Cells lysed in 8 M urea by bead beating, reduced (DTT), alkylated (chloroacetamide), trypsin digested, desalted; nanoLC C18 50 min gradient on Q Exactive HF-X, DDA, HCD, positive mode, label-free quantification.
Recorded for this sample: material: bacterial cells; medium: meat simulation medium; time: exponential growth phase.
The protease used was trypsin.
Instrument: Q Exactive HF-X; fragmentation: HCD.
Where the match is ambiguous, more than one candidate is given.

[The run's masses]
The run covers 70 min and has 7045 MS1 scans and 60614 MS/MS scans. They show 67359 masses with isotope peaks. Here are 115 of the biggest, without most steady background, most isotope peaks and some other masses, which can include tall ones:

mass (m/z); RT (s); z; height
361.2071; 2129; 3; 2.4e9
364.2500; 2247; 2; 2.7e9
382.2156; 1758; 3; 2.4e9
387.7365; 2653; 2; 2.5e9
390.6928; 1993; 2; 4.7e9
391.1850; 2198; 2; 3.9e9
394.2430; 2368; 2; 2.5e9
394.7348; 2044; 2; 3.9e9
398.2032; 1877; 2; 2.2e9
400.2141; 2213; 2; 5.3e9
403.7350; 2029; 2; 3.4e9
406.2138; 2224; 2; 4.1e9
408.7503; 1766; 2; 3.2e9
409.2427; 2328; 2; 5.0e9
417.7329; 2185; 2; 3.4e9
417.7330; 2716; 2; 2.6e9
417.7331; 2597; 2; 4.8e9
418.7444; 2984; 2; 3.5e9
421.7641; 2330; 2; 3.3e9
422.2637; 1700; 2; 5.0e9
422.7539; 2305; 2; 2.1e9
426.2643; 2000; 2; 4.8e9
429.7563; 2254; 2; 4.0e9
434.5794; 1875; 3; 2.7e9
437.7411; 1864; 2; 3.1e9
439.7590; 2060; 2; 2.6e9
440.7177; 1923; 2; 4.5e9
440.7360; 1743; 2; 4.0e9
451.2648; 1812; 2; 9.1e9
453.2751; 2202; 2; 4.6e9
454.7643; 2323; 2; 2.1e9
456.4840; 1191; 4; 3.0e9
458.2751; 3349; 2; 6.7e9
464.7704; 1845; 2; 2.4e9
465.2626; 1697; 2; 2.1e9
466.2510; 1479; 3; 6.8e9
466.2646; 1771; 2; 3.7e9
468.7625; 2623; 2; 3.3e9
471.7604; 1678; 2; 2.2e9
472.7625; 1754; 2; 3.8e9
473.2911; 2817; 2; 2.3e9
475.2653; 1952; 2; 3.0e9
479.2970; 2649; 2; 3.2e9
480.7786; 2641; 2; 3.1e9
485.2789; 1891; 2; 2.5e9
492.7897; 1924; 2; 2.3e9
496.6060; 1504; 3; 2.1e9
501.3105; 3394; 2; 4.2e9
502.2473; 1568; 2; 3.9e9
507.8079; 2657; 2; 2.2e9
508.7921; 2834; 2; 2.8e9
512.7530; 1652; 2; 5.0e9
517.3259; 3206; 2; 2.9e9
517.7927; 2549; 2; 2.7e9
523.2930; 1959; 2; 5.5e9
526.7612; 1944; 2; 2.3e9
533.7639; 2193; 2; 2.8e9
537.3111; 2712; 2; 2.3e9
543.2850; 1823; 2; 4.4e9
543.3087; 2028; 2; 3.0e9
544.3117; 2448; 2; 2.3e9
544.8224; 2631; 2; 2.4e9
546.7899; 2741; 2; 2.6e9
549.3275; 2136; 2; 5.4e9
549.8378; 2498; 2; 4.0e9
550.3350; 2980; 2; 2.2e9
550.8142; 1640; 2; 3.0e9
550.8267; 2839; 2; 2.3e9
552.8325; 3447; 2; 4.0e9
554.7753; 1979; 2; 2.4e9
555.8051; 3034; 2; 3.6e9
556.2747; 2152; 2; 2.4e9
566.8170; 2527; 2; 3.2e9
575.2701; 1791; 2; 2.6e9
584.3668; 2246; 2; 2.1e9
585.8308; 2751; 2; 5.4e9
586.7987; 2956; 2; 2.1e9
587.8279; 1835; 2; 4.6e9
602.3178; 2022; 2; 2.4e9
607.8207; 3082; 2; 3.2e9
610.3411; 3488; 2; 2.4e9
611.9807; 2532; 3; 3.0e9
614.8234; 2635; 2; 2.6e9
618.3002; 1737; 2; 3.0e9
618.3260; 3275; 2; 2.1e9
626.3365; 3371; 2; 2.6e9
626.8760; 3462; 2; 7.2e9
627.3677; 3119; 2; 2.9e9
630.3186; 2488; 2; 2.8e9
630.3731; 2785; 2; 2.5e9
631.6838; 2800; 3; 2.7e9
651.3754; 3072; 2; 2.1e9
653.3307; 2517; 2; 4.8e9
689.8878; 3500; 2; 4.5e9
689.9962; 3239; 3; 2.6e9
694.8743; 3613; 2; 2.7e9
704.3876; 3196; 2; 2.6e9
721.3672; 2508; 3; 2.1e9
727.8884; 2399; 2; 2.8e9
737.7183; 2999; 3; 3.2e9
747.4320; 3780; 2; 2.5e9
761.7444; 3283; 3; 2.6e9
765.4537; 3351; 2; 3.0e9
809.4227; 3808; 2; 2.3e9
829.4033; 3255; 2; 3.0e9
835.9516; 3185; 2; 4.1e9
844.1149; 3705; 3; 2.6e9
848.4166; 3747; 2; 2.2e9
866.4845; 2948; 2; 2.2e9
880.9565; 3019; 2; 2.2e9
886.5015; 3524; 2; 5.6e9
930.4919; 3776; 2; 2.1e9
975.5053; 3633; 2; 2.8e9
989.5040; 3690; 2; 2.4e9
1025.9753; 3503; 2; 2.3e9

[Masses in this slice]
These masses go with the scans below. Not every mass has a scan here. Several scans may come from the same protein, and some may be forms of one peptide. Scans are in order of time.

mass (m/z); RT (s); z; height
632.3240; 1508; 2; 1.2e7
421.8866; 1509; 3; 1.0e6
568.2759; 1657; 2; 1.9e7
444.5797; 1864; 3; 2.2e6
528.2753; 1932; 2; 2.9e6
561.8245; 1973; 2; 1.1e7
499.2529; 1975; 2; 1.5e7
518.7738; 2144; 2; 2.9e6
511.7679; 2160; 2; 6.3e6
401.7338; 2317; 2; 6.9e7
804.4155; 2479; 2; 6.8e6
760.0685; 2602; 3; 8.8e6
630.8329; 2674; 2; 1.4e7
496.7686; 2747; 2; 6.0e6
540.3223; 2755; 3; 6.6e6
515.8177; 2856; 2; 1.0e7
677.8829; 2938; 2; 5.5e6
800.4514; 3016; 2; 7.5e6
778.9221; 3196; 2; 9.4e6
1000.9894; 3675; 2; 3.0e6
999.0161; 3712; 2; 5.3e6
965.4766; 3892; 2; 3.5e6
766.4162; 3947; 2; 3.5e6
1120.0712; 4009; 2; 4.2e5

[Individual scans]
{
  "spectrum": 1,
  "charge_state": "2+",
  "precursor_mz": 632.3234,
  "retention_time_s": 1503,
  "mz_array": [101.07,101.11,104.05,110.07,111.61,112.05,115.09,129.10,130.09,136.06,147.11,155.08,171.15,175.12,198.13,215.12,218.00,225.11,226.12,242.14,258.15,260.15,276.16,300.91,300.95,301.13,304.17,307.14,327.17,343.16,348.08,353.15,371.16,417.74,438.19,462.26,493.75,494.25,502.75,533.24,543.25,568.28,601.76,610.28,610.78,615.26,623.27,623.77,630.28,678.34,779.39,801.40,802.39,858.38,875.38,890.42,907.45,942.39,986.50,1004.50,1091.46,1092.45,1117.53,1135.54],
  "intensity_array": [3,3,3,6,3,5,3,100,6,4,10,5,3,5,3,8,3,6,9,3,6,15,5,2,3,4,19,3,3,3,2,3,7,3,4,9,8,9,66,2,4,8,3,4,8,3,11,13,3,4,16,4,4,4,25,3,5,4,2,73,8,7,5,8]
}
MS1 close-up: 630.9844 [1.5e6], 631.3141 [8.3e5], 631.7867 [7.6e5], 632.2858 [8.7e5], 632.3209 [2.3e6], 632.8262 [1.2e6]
Interpreted peaks:
  129.10 y1-H2O
  1004.50 y9
  502.75 y9²⁺
  779.39 y7
  260.15 b2
  147.11 y1
  462.26 y4
  226.12 internal-PQ
  494.25 y9-NH3²⁺
  1135.54 y10
  568.28 y10²⁺
  493.75 y9-H2O²⁺
  130.09 y1-NH3
  258.15 y2-H2O
  276.16 y2
  907.45 y8
  1117.53 b10
  543.25 internal-PQTTD
  678.34 y6
  802.39 b7
  104.05 immonium M
  198.13 internal-PQ-CO
  242.14 b2-H2O
  890.42 y8-NH3
  327.17 internal-PQT
  101.11 a1
  101.07 immonium Q
  630.28 internal-PQTTDS
  986.50 y9-H2O
Best hit: KMPQTTDSVEK, probability 99%

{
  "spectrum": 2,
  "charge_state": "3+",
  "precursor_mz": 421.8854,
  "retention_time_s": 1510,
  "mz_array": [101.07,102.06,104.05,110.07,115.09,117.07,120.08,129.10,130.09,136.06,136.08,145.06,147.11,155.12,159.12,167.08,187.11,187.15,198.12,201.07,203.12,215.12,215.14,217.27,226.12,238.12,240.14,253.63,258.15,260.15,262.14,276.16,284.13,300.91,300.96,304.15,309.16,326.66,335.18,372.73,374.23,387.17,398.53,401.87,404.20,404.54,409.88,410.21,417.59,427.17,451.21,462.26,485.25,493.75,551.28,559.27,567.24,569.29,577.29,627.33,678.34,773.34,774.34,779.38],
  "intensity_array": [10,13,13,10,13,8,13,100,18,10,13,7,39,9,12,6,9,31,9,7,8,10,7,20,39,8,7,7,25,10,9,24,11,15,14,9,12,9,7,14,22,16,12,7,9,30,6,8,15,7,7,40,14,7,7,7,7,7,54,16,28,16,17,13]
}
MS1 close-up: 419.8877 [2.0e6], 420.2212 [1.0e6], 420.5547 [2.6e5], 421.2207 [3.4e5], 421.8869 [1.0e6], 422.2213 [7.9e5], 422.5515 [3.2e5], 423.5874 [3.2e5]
The same neutral mass as scan 1, at another charge and at about the same time. Shared peaks include scan 1's b2, y1, y2, y4, y6 and y7.
Interpreted peaks:
  129.10 y1-H2O
  577.29 y5
  462.26 y4
  147.11 y1
  678.34 y6
  258.15 y2-H2O
  276.16 y2
  130.09 y1-NH3
  485.25 b4
  104.05 immonium M
  102.06 immonium E
  779.38 y7
  101.07 immonium Q
  260.15 b2
  569.29 b5-NH3
  493.75 y9-H2O²⁺
  559.27 b10²⁺
  335.18 b6-H2O²⁺
Best hit: KMPQTTDSVEK, probability 99%

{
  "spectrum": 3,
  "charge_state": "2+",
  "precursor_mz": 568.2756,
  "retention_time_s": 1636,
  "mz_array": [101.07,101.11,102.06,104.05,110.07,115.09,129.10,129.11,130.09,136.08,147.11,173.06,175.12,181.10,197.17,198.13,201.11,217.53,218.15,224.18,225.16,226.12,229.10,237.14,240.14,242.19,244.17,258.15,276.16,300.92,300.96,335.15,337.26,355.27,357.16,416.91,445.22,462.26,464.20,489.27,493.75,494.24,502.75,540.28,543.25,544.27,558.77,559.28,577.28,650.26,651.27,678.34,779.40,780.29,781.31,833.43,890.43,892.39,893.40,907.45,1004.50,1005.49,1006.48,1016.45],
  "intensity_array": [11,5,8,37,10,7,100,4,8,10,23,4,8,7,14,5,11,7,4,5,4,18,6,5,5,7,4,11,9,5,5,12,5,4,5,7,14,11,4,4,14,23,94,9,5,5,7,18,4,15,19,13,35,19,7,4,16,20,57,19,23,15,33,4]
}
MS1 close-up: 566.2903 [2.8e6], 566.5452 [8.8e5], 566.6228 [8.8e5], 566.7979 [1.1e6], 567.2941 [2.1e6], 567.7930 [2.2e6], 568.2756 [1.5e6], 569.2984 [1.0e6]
Compared with scan 1, the neutral mass is about 128.10 Da lighter. The peaks in common include that scan's y1, y2, y4, y6, y7, y8, y9 and y9²⁺.
Interpreted peaks:
  129.10 y1-H2O
  502.75 y9²⁺
  104.05 immonium M
  779.40 y7
  494.24 y9-NH3²⁺
  147.11 y1
  1004.50 y9
  907.45 y8
  559.28 y5-H2O
  890.43 y8-NH3
  445.22 y8-H2O²⁺
  493.75 y9-H2O²⁺
  678.34 y6
  258.15 y2-H2O
  201.11 a2
  462.26 y4
  101.07 immonium Q
  276.16 y2
  130.09 y1-NH3
  102.06 immonium E
  229.10 b2
  357.16 b3
  543.25 internal-PQTTD
  101.11 immonium K
  577.28 y5
Best hit: MPQTTDSVEK, probability 95%

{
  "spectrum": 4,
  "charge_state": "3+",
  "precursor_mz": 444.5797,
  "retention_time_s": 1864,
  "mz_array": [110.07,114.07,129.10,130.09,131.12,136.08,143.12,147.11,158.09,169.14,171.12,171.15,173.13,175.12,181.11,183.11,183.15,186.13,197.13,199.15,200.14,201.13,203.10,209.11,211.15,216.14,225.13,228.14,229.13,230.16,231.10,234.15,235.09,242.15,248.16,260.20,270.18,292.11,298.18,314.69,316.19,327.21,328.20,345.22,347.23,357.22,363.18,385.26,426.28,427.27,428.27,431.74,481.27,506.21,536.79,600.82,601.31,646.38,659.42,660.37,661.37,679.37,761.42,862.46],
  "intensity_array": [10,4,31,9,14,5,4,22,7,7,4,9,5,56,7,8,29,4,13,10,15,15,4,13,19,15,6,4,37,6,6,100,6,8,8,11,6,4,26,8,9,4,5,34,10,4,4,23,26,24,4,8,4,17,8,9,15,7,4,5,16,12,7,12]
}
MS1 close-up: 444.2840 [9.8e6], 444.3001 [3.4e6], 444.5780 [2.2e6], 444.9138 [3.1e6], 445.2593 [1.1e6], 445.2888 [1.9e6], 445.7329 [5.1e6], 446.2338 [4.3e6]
Interpreted peaks:
  129.10 y1-H2O
  147.11 y1
  601.31 y10-NH3²⁺
  862.46 y7
  260.20 y2
  600.82 y10-H2O²⁺
  130.09 y1-NH3
  431.74 y7²⁺
  242.15 b2
  536.79 y9-H2O²⁺
  314.69 y5-H2O²⁺
  761.42 y6
  646.38 y5
  225.13 b2-NH3
  481.27 y8²⁺
Best hit: LQEVTDEKELK, probability 99%

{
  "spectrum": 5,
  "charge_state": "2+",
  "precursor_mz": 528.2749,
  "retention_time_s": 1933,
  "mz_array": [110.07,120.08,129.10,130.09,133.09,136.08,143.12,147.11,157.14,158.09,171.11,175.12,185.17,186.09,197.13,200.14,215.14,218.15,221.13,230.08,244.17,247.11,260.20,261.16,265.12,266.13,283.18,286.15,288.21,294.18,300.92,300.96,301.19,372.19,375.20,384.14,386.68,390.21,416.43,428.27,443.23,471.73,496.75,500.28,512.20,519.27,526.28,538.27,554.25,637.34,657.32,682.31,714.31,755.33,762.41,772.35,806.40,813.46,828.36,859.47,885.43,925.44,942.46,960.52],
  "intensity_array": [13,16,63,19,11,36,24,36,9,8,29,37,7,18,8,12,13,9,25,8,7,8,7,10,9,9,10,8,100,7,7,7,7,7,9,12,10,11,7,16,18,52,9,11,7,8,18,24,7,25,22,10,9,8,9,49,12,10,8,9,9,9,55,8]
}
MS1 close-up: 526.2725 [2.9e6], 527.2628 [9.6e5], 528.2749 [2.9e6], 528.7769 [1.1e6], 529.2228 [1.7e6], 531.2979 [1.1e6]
Interpreted peaks:
  129.10 y1-H2O
  942.46 y8
  471.73 y8²⁺
  772.35 y6
  147.11 y1
  171.11 b2
  143.12 a2
  657.32 y5
  130.09 y1-NH3
  526.28 y4
  110.07 immonium H
  384.14 internal-DMH
  386.68 y6²⁺
  261.16 y2
  885.43 y7
  925.44 y8-NH3
  519.27 precursor-H2O²⁺
  755.33 y6-NH3
  372.19 y3-NH3
  512.20 internal-DMHQ
Best hit: IGIDMHQNK, probability 99%

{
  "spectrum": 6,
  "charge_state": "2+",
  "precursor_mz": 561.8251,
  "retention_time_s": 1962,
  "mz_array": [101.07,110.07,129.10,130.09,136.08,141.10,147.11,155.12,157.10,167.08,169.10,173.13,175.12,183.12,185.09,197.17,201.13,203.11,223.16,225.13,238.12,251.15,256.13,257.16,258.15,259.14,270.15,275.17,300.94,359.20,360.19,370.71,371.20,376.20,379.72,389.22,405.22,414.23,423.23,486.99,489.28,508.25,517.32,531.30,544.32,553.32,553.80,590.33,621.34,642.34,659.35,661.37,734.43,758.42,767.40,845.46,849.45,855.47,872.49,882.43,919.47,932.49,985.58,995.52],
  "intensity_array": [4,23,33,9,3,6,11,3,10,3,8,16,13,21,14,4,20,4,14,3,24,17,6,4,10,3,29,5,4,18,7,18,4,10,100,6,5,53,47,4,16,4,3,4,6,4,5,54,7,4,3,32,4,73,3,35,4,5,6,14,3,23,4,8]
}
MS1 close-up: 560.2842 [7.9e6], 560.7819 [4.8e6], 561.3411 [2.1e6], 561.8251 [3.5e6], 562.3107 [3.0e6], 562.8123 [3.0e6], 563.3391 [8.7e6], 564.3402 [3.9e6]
Interpreted peaks:
  129.10 y1-H2O
  110.07 immonium H
  251.15 b2
  223.16 a2
  147.11 y1
  258.15 y2-NH3
  130.09 y1-NH3
  621.34 b5
  872.49 y7
  389.22 y3
  855.47 y7-NH3
  275.17 y2
  734.43 b6
  985.58 y8
  257.16 y2-H2O
  101.07 immonium Q
Best hit: HLQELINQK, probability 99%

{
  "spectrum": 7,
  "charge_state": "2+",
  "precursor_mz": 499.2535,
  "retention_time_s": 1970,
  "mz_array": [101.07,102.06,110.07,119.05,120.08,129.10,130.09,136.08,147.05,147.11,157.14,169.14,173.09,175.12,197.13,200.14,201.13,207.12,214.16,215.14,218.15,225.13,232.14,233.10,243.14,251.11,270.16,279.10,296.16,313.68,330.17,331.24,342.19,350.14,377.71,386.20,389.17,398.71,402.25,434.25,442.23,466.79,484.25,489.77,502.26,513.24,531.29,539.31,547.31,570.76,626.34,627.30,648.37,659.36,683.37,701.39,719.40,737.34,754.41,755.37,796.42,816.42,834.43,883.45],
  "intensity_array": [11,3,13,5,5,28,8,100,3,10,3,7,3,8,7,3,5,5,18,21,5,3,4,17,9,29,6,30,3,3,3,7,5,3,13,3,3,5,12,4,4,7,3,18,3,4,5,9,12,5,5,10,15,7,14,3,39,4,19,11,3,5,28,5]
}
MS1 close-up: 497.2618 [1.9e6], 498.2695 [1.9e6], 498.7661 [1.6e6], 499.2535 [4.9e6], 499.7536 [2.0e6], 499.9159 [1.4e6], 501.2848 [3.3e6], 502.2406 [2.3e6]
Interpreted peaks:
  136.08 immonium Y
  719.40 y7
  279.10 b2
  251.11 a2
  129.10 y1-H2O
  834.43 y8
  215.14 internal-EL-CO
  648.37 y6
  547.31 y5
  147.11 y1
  243.14 internal-EL
  130.09 y1-NH3
  331.24 y3
  201.13 y2-NH3
  218.15 y2
  816.42 y8-H2O
  350.14 b3
  389.17 internal-ATSE
  330.17 internal-SEL
  225.13 internal-EL-H2O
  173.09 internal-AT
  200.14 y2-H2O
  102.06 immonium E
  701.39 y7-H2O
Best hit: YDATSELAK, probability 99%

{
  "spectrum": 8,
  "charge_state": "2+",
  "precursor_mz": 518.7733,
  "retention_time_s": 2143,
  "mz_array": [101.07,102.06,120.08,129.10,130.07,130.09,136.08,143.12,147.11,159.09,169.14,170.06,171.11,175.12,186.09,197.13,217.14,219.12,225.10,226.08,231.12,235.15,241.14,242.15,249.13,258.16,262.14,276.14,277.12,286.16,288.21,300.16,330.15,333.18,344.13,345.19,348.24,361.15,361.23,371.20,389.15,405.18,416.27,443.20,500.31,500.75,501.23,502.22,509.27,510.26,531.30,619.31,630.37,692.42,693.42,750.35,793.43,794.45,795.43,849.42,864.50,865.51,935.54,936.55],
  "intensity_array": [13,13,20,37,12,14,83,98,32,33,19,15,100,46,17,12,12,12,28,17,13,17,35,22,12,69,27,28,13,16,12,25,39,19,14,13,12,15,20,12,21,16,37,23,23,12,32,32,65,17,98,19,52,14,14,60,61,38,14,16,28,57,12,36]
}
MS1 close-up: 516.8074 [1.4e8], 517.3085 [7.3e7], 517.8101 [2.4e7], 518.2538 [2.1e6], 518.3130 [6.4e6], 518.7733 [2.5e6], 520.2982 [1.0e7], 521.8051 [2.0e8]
Interpreted peaks:
  531.30 y4
  136.08 immonium Y
  509.27 precursor-H2O²⁺
  793.43 y6
  630.37 y5
  175.12 y1
  225.10 b2-H2O
  389.15 b3-NH3
  226.08 b2-NH3
  101.07 a1
  288.21 y2
Best hit: QNYVDQIR via the M+1 peak, probability 99%

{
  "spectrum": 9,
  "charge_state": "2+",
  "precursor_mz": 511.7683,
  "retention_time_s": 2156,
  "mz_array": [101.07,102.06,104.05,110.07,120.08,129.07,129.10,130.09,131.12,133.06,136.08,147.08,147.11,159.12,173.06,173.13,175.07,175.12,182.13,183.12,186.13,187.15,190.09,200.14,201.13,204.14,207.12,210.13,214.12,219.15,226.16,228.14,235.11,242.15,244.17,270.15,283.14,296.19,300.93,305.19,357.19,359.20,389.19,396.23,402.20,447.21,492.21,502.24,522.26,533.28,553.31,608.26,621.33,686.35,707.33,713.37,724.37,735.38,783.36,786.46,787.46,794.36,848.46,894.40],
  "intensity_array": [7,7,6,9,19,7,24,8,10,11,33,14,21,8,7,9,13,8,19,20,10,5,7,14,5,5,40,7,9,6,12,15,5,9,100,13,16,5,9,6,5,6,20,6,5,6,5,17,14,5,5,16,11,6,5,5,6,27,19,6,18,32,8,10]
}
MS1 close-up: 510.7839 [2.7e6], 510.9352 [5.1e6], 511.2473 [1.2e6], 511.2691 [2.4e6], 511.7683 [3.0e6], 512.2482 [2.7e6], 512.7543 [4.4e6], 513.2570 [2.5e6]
Interpreted peaks:
  244.17 y2
  136.08 immonium Y
  735.38 y6
  129.10 y1-H2O
  147.11 y1
  147.08 a2
  522.26 y4
  270.15 b3-H2O
  175.07 b2
  226.16 y2-H2O
  621.33 y5
  130.09 y1-NH3
  848.46 y7
  359.20 y3
  492.21 internal-NVYD
  402.20 b4
Best hit: SSINVYDPK, probability 99%

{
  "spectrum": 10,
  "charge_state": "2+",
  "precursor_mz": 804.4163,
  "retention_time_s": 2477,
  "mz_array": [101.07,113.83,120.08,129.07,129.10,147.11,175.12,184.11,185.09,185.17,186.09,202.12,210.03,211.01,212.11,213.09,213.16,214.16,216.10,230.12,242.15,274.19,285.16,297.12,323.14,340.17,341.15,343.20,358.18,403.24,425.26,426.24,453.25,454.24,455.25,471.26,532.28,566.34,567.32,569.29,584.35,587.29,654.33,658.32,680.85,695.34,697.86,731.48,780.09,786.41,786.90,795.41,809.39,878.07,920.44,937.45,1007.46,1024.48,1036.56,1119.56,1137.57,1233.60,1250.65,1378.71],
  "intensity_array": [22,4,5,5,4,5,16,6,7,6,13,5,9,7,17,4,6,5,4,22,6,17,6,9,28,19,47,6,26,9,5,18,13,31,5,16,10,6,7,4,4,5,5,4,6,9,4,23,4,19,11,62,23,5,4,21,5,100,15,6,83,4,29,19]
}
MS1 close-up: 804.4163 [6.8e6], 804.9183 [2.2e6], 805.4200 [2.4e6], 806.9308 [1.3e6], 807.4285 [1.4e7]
Interpreted peaks:
  1024.48 y8
  1137.57 y9
  795.41 precursor-H2O²⁺
  341.15 b3-NH3
  454.24 b4-NH3
  1250.65 y10
  358.18 b3
  809.39 y6
  101.07 a1
  230.12 b2
  937.45 y7
  340.17 b3-H2O
  1378.71 y11
  212.11 b2-H2O
  274.19 y2
  471.26 b4
  175.12 y1
  453.25 b4-H2O
  532.28 y4
  695.34 y5
  403.24 y3
  567.32 b5-NH3
  566.34 b5-H2O
  680.85 y11-H2O²⁺
  1119.56 y9-H2O
  343.20 internal-TQI
  242.15 internal-QI
  202.12 a2
  214.16 internal-QI-CO
  1007.46 y8-NH3
  569.29 y9²⁺
  584.35 b5
  213.09 b2-NH3
  216.10 internal-SQ
Best hit: QTQIISQNYEEVR, probability 50% / QTQILSQNYEEVR, probability 50%

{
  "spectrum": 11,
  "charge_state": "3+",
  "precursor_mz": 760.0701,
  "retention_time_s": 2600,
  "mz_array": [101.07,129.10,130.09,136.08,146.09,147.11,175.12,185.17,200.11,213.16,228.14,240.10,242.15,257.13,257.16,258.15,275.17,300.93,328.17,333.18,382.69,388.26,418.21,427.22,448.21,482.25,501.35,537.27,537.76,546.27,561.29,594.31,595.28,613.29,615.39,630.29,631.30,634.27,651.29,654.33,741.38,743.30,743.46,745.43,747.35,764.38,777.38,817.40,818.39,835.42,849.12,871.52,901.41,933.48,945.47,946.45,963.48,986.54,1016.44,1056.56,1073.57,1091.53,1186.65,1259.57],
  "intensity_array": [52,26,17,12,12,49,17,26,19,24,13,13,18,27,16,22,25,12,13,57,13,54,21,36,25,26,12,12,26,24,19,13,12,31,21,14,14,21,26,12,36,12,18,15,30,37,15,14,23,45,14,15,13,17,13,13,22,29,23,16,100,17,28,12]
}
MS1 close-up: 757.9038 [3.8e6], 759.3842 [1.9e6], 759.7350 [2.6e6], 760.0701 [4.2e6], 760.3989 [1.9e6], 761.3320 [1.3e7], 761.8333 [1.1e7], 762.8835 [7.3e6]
Interpreted peaks:
  1073.57 y9
  388.26 y3
  101.07 a1
  147.11 y1
  835.42 b7
  764.38 b6
  747.35 b6-NH3
  986.54 y8
  1186.65 y10
  257.13 internal-QQ
  129.10 y1-H2O
  537.76 b9-NH3²⁺
  482.25 b8²⁺
  651.29 b5
  275.17 y2
  546.27 b9²⁺
  818.39 b7-NH3
  258.15 y2-NH3
  963.48 b8
  418.21 b7²⁺
  634.27 b5-NH3
  615.39 y5
  200.11 internal-AQ
  242.15 internal-QL
  1091.53 b9
  130.09 y1-NH3
  257.16 y2-H2O
  817.40 b7-H2O
  228.14 internal-NI
  382.69 b6²⁺
  328.17 internal-AQQ
  946.45 b8-NH3
  945.47 b16²⁺
  537.27 b9-H2O²⁺
  501.35 y4
Best hit: QHQEQLAQQLSDQQNILQK via the M+1 peak, probability 99%

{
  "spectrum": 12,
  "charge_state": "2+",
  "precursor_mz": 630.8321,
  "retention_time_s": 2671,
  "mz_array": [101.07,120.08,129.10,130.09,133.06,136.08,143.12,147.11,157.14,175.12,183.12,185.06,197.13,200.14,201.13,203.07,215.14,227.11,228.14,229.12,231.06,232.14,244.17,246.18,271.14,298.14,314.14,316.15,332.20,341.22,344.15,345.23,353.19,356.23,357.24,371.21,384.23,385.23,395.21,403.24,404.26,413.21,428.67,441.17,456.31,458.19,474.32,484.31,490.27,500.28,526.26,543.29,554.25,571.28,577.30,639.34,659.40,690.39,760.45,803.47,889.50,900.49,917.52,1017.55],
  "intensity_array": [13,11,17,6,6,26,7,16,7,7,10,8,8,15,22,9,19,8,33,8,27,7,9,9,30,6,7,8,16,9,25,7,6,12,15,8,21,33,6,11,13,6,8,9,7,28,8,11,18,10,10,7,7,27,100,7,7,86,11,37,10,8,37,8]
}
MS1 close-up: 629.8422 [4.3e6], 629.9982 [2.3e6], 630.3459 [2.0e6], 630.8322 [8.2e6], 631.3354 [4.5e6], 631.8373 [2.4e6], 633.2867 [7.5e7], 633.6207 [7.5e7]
Interpreted peaks:
  577.30 y6
  690.39 y7
  803.47 y8
  917.52 y9
  228.14 internal-LN
  458.19 b4
  571.28 b5
  231.06 b2
  344.15 b3
  201.13 internal-IS
  490.27 y5
  129.10 y1-H2O
  147.11 y1
  332.20 y3
  200.14 internal-LN-CO
  101.07 immonium Q
  403.24 y4
  183.12 internal-IS-H2O
  341.22 internal-LNL
  441.17 b4-NH3
  203.07 a2
  900.49 y9-NH3
  229.12 internal-DL
  316.15 a3
  554.25 b5-NH3
  543.29 a5
  130.09 y1-NH3
Best hit: DDLNLISSAGQK, probability 99%

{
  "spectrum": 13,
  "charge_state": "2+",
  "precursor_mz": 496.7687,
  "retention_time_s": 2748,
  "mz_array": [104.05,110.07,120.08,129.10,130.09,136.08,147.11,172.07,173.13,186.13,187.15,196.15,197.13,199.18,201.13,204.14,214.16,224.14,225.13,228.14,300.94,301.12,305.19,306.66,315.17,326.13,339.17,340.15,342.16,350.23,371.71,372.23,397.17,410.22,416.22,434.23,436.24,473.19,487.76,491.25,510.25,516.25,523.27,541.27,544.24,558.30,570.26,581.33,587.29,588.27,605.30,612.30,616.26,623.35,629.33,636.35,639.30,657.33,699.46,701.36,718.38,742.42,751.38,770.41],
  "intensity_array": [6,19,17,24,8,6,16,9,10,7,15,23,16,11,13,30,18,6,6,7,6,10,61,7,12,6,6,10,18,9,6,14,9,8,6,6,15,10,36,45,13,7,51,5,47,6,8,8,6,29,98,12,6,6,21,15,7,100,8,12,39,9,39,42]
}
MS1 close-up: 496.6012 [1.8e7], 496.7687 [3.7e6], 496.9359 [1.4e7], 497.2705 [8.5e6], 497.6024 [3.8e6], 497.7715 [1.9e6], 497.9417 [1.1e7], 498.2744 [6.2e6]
Interpreted peaks:
  523.27 y5
  751.38 y7
  487.76 precursor-H2O²⁺
  214.16 a2
  120.08 immonium F
  436.24 y4
  636.35 y6
  340.15 b3-NH3
  224.14 b2-H2O
  339.17 b3-H2O
  225.13 b2-NH3
Best hit: QIDISGFGR, probability 98%

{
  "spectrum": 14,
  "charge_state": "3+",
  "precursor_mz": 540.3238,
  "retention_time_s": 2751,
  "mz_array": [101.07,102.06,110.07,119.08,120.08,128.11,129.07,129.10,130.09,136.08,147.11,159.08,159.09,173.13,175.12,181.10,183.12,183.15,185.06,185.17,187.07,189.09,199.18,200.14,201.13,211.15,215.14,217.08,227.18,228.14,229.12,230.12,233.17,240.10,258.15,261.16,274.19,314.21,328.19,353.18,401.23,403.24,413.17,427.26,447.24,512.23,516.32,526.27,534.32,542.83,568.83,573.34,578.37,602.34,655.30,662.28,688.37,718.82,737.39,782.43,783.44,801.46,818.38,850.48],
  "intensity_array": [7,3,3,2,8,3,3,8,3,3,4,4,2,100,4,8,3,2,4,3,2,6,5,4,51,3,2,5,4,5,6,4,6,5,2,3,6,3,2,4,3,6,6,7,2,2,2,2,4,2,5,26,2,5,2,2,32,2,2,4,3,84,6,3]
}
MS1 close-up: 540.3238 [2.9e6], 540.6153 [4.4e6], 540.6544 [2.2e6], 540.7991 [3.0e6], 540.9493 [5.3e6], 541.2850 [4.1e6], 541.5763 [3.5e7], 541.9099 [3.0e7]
Interpreted peaks:
  101.07 a1
  240.10 b2-NH3
  568.83 y9²⁺
  147.11 y1
  353.18 b3-NH3
  534.32 precursor-H2O³⁺
  782.43 y6
  110.07 immonium H
  102.06 immonium E
  130.09 y1-NH3
  258.15 y2-NH3
  542.83 b9-H2O²⁺
  578.37 b5-H2O
Best hit: QQLILLQHQLEQK, probability 90%

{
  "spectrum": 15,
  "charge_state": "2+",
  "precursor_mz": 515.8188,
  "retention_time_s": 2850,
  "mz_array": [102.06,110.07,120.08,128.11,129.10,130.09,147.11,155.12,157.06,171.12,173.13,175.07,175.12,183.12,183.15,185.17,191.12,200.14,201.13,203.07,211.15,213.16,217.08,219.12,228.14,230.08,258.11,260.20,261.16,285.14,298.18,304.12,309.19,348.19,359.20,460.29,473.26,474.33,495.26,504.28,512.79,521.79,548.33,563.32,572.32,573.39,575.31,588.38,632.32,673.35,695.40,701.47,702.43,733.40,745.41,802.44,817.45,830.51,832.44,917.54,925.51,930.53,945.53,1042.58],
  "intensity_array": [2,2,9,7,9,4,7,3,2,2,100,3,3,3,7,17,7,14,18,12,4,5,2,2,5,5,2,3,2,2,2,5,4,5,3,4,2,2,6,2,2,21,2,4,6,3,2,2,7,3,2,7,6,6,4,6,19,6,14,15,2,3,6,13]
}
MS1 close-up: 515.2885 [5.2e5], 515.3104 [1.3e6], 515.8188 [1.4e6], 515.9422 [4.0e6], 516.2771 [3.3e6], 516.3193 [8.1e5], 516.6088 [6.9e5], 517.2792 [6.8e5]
Interpreted peaks:
  173.13 a2
  201.13 b2
  917.54 y8
  129.10 y1-H2O
  147.11 y1
  701.47 y6
  830.51 y7
  130.09 y1-NH3
  183.12 b2-H2O
  260.20 y2
  588.38 y5
  102.06 immonium E
  474.33 y4
Best hit: ISELNTLIK, probability 99%
Probable co-eluting peptide: SISDTPLSLHFSNK, 3+, precursor 515.94. Ions: y2 261.16, y3 348.19, y4 495.26, y5 632.32, y6 745.41, y7 832.44, y8 945.53, y9 1042.58

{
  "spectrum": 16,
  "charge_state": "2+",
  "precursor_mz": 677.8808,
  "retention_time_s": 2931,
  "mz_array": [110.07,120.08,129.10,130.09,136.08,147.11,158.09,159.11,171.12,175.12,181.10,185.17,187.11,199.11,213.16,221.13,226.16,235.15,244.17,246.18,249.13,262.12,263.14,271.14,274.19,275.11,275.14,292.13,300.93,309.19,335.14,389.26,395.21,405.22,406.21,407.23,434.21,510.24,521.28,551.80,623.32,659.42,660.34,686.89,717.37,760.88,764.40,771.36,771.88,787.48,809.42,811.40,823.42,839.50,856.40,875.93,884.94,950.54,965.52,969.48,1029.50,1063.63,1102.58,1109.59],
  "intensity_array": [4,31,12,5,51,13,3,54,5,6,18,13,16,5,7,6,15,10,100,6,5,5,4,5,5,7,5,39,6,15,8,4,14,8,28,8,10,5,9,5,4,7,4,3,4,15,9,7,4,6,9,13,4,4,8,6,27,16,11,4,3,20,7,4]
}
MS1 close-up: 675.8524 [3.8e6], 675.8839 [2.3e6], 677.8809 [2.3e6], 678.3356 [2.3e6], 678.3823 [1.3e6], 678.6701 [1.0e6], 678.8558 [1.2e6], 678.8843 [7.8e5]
Interpreted peaks:
  136.08 immonium Y
  292.13 b2
  1063.63 y9
  950.54 y8
  147.11 y1
  129.10 y1-H2O
  405.22 b3
  275.11 b2-NH3
  659.42 y6
  787.48 y7
  130.09 y1-NH3
Best hit: YQLYQSAQLLK, probability 90%

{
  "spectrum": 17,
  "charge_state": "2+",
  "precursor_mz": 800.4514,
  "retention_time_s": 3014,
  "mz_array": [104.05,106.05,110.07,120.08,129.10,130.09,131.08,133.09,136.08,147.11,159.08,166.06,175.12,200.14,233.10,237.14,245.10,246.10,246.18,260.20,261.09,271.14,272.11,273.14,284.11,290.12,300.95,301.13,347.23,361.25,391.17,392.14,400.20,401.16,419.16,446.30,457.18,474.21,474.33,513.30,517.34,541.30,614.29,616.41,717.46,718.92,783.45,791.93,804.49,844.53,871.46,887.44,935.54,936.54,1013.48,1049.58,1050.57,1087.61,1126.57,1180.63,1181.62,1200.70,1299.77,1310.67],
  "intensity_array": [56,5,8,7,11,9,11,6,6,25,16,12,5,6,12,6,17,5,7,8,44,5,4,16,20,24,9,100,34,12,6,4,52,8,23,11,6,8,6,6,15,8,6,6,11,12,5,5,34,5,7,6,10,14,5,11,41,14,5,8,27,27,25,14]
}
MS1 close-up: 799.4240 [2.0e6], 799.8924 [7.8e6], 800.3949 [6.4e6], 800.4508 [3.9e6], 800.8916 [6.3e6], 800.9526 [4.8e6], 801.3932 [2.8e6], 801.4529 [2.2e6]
Interpreted peaks:
  301.13 b2
  400.20 b3
  1200.70 y10
  147.11 y1
  1299.77 y11
  273.14 a2
  1087.61 y9
  718.92 y12²⁺
  361.25 y3
  129.10 y1-H2O
  130.09 y1-NH3
  260.20 y2
  110.07 immonium H
  474.33 y4
  136.08 immonium Y
  1126.57 b9
  844.53 y7
  1013.48 b8
Best hit: YHVLNEQELLTLK, probability 99%
Probable co-eluting peptide: SAMEMNMSTVAVTVK, 2+, precursor 799.90. Ions: b2 159.08, y2 246.18, b3 290.12, y3 347.23, b4 419.16, y4 446.30, y5 517.34, y6 616.41, y7 717.46, y8 804.49, y9 935.54, y10 1049.58, y11 1180.63

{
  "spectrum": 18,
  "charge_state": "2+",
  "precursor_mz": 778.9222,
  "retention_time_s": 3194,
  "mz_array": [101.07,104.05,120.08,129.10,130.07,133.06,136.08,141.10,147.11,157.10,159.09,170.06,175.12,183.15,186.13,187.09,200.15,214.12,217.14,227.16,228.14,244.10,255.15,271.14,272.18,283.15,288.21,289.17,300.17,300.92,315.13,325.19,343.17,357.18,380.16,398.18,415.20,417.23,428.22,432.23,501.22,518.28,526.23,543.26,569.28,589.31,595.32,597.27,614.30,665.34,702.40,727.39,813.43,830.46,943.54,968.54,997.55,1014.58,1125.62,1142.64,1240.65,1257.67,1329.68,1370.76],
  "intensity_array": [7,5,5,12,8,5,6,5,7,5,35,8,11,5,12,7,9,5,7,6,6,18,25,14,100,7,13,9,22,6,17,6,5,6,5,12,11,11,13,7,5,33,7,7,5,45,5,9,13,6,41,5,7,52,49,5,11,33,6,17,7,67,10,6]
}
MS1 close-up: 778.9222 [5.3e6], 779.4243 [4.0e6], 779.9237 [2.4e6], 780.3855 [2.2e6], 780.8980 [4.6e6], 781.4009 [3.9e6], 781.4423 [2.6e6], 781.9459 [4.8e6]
Interpreted peaks:
  272.18 a2
  1257.67 y11
  830.46 y7
  943.54 y8
  589.31 y5
  702.40 y6
  159.09 immonium W
  1014.58 y9
  518.28 y4
  300.17 b2
  244.10 internal-DQ
  1142.64 y10
  315.13 internal-DQA
  428.22 internal-IDQA
  614.30 b5
  175.12 y1
  997.55 y9-NH3
  415.20 b3
  417.23 y3
  289.17 y2
  597.27 b5-NH3
  101.07 immonium Q
  543.26 b4
  813.43 y7-NH3
  1240.65 y11-NH3
  526.23 b4-NH3
  1370.76 y12
  357.18 internal-IDQ
  1125.62 y10-NH3
  968.54 b8
  727.39 b6
Best hit: WIDQALQLATQNR, probability 99%

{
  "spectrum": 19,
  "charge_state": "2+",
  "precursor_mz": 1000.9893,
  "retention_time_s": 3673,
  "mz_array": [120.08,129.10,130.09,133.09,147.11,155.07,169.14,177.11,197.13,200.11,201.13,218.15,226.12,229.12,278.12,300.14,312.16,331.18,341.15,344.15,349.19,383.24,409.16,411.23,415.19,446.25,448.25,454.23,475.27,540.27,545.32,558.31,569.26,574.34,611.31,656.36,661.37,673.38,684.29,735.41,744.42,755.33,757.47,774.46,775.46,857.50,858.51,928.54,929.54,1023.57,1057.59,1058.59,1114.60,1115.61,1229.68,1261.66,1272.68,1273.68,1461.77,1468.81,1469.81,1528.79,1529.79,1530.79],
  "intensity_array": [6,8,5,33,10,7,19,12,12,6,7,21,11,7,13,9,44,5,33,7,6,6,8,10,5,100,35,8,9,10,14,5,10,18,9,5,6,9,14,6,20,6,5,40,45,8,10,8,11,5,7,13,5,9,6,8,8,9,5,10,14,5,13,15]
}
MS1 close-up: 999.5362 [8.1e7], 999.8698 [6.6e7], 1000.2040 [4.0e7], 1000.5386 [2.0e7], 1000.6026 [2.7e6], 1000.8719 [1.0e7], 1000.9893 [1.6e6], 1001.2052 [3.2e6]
Interpreted peaks:
  278.12 b2
  147.11 y1
  129.10 y1-H2O
  1261.66 y11
  409.16 b3
  1057.59 y9-H2O
  1461.77 y13
  130.09 y1-NH3
Best hit: YNMMSIADIELMQSNIK, probability 90%

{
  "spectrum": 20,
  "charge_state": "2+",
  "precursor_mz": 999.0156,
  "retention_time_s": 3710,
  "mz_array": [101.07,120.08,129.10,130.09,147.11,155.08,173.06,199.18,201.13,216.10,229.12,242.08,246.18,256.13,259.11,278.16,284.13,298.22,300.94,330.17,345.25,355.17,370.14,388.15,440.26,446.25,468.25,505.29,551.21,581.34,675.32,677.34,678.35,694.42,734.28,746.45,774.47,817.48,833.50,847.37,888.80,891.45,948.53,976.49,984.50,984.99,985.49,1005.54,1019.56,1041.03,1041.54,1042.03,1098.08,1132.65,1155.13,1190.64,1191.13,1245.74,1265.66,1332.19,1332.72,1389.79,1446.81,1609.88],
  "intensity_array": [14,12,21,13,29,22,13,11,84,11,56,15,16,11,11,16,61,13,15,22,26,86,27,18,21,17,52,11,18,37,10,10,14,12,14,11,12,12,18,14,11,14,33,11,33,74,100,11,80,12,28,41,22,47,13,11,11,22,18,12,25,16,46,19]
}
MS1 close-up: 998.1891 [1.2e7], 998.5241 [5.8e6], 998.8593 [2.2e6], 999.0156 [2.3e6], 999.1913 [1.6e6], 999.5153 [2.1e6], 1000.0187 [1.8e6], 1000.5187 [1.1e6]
Interpreted peaks:
  1019.56 y9
  1132.65 y10
  1446.81 y14
  948.53 y8
  147.11 y1
  370.14 b4-H2O
  345.25 y3
  1245.74 y11
  129.10 y1-H2O
  1609.88 y15
  388.15 b4
  551.21 b5
  833.50 y7
  1389.79 y13
  246.18 y2
  242.08 b3-H2O
  101.07 immonium Q
  847.37 b9-H2O
  130.09 y1-NH3
  298.22 internal-LIA
  173.06 b2
  120.08 immonium F
Best hit: DGSQYGGSLIADFNNIVVK, probability 99%

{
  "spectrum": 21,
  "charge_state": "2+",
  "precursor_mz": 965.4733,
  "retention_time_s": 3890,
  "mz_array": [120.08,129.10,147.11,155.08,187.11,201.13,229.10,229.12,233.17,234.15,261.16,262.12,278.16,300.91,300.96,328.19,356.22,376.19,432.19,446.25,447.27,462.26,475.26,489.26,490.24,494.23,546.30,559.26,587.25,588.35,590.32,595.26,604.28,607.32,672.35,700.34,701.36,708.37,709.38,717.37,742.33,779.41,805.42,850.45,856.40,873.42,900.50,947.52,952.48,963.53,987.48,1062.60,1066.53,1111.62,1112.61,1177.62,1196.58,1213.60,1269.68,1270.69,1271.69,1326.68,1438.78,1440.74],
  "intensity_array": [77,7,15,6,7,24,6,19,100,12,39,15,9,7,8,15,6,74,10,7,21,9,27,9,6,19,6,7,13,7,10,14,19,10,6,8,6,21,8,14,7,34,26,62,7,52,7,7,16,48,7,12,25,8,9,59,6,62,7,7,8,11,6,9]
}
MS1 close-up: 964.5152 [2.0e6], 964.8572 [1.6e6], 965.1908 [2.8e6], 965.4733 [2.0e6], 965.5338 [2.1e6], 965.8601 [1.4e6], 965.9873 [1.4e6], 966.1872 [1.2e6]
Interpreted peaks:
  120.08 immonium F
  376.19 b3
  1213.60 y10
  805.42 y7
  1066.53 y9
  201.13 a2
  229.12 b2
  604.28 b5
  952.48 y8
  147.11 y1
  717.37 b6
  587.25 b5-NH3
  234.15 y2
  1326.68 y11
  590.32 y5
  462.26 y4
  1440.74 y12
  700.34 b6-NH3
  129.10 y1-H2O
  1196.58 y10-NH3
  701.36 y6-NH3
  490.24 b4
Best hit: DIFNNIFNFSQQDLSK, probability 90%

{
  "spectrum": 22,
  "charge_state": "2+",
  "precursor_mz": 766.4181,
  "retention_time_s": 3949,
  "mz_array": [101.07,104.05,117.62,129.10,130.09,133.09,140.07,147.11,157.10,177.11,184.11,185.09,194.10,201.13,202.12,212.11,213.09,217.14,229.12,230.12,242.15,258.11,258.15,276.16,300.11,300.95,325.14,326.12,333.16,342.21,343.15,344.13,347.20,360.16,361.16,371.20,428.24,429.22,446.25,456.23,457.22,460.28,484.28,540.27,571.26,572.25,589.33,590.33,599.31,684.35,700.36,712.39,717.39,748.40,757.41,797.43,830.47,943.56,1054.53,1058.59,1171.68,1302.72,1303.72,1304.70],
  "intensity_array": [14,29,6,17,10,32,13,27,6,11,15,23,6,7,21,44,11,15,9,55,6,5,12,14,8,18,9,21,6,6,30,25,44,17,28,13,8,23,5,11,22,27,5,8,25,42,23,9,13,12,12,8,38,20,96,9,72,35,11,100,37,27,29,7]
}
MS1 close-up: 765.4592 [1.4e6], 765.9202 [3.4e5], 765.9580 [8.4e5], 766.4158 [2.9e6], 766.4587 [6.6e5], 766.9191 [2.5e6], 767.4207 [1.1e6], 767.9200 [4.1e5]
Interpreted peaks:
  1058.59 y9
  757.41 precursor-H2O²⁺
  830.47 y7
  230.12 b2
  347.20 y3
  212.11 b2-H2O
  572.25 b5-NH3
  717.39 y6
  1171.68 y10
  943.56 y8
  343.15 b3-H2O
  104.05 immonium M
  1303.72 y11+i
  361.16 b3
  1302.72 y11
  460.28 y4
  147.11 y1
  344.13 b3-NH3
  571.26 b5-H2O
  457.22 b4-NH3
  202.12 a2
  360.16 internal-MID
  129.10 y1-H2O
  276.16 y2
  101.07 a1
  371.20 internal-LQE
  700.36 y6-NH3
  684.35 b6-H2O
  258.15 y2-H2O
  1054.53 b9-H2O
  213.09 b2-NH3
  456.23 b4-H2O
  130.09 y1-NH3
  797.43 b7-H2O
  229.12 internal-ID
  201.13 internal-ID-CO
  342.21 internal-IDI
  242.15 internal-LQ
  333.16 a3
  484.28 internal-ILQE
  258.11 internal-QE
Best hit: QTMIDILQEIAEK, probability 99%

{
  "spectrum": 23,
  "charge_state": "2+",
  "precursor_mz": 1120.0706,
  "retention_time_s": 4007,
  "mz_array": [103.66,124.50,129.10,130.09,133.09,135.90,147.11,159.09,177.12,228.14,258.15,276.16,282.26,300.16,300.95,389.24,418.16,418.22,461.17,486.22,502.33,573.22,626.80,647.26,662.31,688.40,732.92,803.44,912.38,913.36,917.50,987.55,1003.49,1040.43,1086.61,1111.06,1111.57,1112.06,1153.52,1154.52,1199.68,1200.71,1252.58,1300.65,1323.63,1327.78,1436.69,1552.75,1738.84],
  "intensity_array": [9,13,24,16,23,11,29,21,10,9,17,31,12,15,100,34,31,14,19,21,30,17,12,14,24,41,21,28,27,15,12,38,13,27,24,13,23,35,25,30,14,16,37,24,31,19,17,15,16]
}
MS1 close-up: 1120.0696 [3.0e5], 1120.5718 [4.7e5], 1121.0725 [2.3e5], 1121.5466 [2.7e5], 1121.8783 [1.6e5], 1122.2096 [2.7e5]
Interpreted peaks:
  688.40 y6
  987.55 y9
  1252.58 b10
  1112.06 precursor-NH3²⁺+i
  389.24 y3
  1323.63 b11
  276.16 y2
  502.33 y4
  1154.52 b9+i
  147.11 y1
  803.44 y7
  912.38 b7
  1040.43 b8
  1153.52 b9
  662.31 b11²⁺
  129.10 y1-H2O
  1086.61 y10
  1111.57 precursor-NH3²⁺
  159.09 immonium W
  732.92 y13²⁺
  1327.78 y12
  461.17 b4
  1436.69 b12
  258.15 y2-H2O
  130.09 y1-NH3
  300.16 internal-ALD
  647.26 b5
  1199.68 y11
  1111.06 precursor-H2O²⁺
  626.80 b10²⁺
Best hit: [-17.0265]-QFSDWQHQLVALDADILEK, probability 50% / [-17.0265]-QFSDWQHQLVAIDADILEK, probability 50%

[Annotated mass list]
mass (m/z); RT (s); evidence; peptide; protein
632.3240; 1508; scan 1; KMPQTTDSVEK; AAA family ATPase (A0A9Q3SUN3)
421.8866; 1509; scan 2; KMPQTTDSVEK; AAA family ATPase (A0A9Q3SUN3)
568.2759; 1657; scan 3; MPQTTDSVEK; AAA family ATPase (A0A9Q3SUN3)
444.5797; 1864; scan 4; LQEVTDEKELK; AAA family ATPase (A0A9Q3SUN3)
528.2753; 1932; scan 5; IGIDMHQNK; AAA family ATPase (A0A9Q3SUN3)
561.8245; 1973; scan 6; HLQELINQK; AAA family ATPase (A0A9Q3SUN3)
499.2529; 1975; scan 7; YDATSELAK; AAA family ATPase (A0A9Q3SUN3)
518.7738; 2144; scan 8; QNYVDQIR via the M+1 peak; AAA family ATPase (A0A9Q3SUN3)
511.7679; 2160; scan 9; SSINVYDPK; AAA family ATPase (A0A9Q3SUN3)
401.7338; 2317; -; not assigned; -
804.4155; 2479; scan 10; QTQIISQNYEEVR (I or L uncertain); AAA family ATPase (A0A9Q3SUN3)
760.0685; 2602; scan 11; QHQEQLAQQLSDQQNILQK via the M+1 peak; AAA family ATPase (A0A9Q3SUN3)
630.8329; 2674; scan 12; DDLNLISSAGQK; AAA family ATPase (A0A9Q3SUN3)
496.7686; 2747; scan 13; QIDISGFGR; AAA family ATPase (A0A9Q3SUN3)
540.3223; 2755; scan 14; QQLILLQHQLEQK; AAA family ATPase (A0A9Q3SUN3)
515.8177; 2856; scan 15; ISELNTLIK; AAA family ATPase (A0A9Q3SUN3)
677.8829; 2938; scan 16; YQLYQSAQLLK; AAA family ATPase (A0A9Q3SUN3)
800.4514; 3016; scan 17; YHVLNEQELLTLK; AAA family ATPase (A0A9Q3SUN3)
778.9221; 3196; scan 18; WIDQALQLATQNR; AAA family ATPase (A0A9Q3SUN3)
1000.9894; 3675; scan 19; YNMMSIADIELMQSNIK; AAA family ATPase (A0A9Q3SUN3)
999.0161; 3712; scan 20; DGSQYGGSLIADFNNIVVK; AAA family ATPase (A0A9Q3SUN3)
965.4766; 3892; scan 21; DIFNNIFNFSQQDLSK; AAA family ATPase (A0A9Q3SUN3)
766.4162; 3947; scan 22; QTMIDILQEIAEK; AAA family ATPase (A0A9Q3SUN3)
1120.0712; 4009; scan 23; [-17.0265]-QFSDWQHQLVALDADILEK (I or L uncertain); AAA family ATPase (A0A9Q3SUN3)

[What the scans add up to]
- Scans 1, 2, 3, 4, 5, 6, 7, 8, 9, 10, 11, 12, 13, 14, 15, 16, 17, 18, 19, 20, 21, 22 and 23: 22 peptides of AAA family ATPase (KIJ12_02495, A0A9Q3SUN3). These scans cover residues 5-13, 55-82, 121-136, 219-231, 247-257, 280-317, 324-332, 419-454, 516-555, 575-598, 655-667, 695-706 and 755-767 of its 788 residues.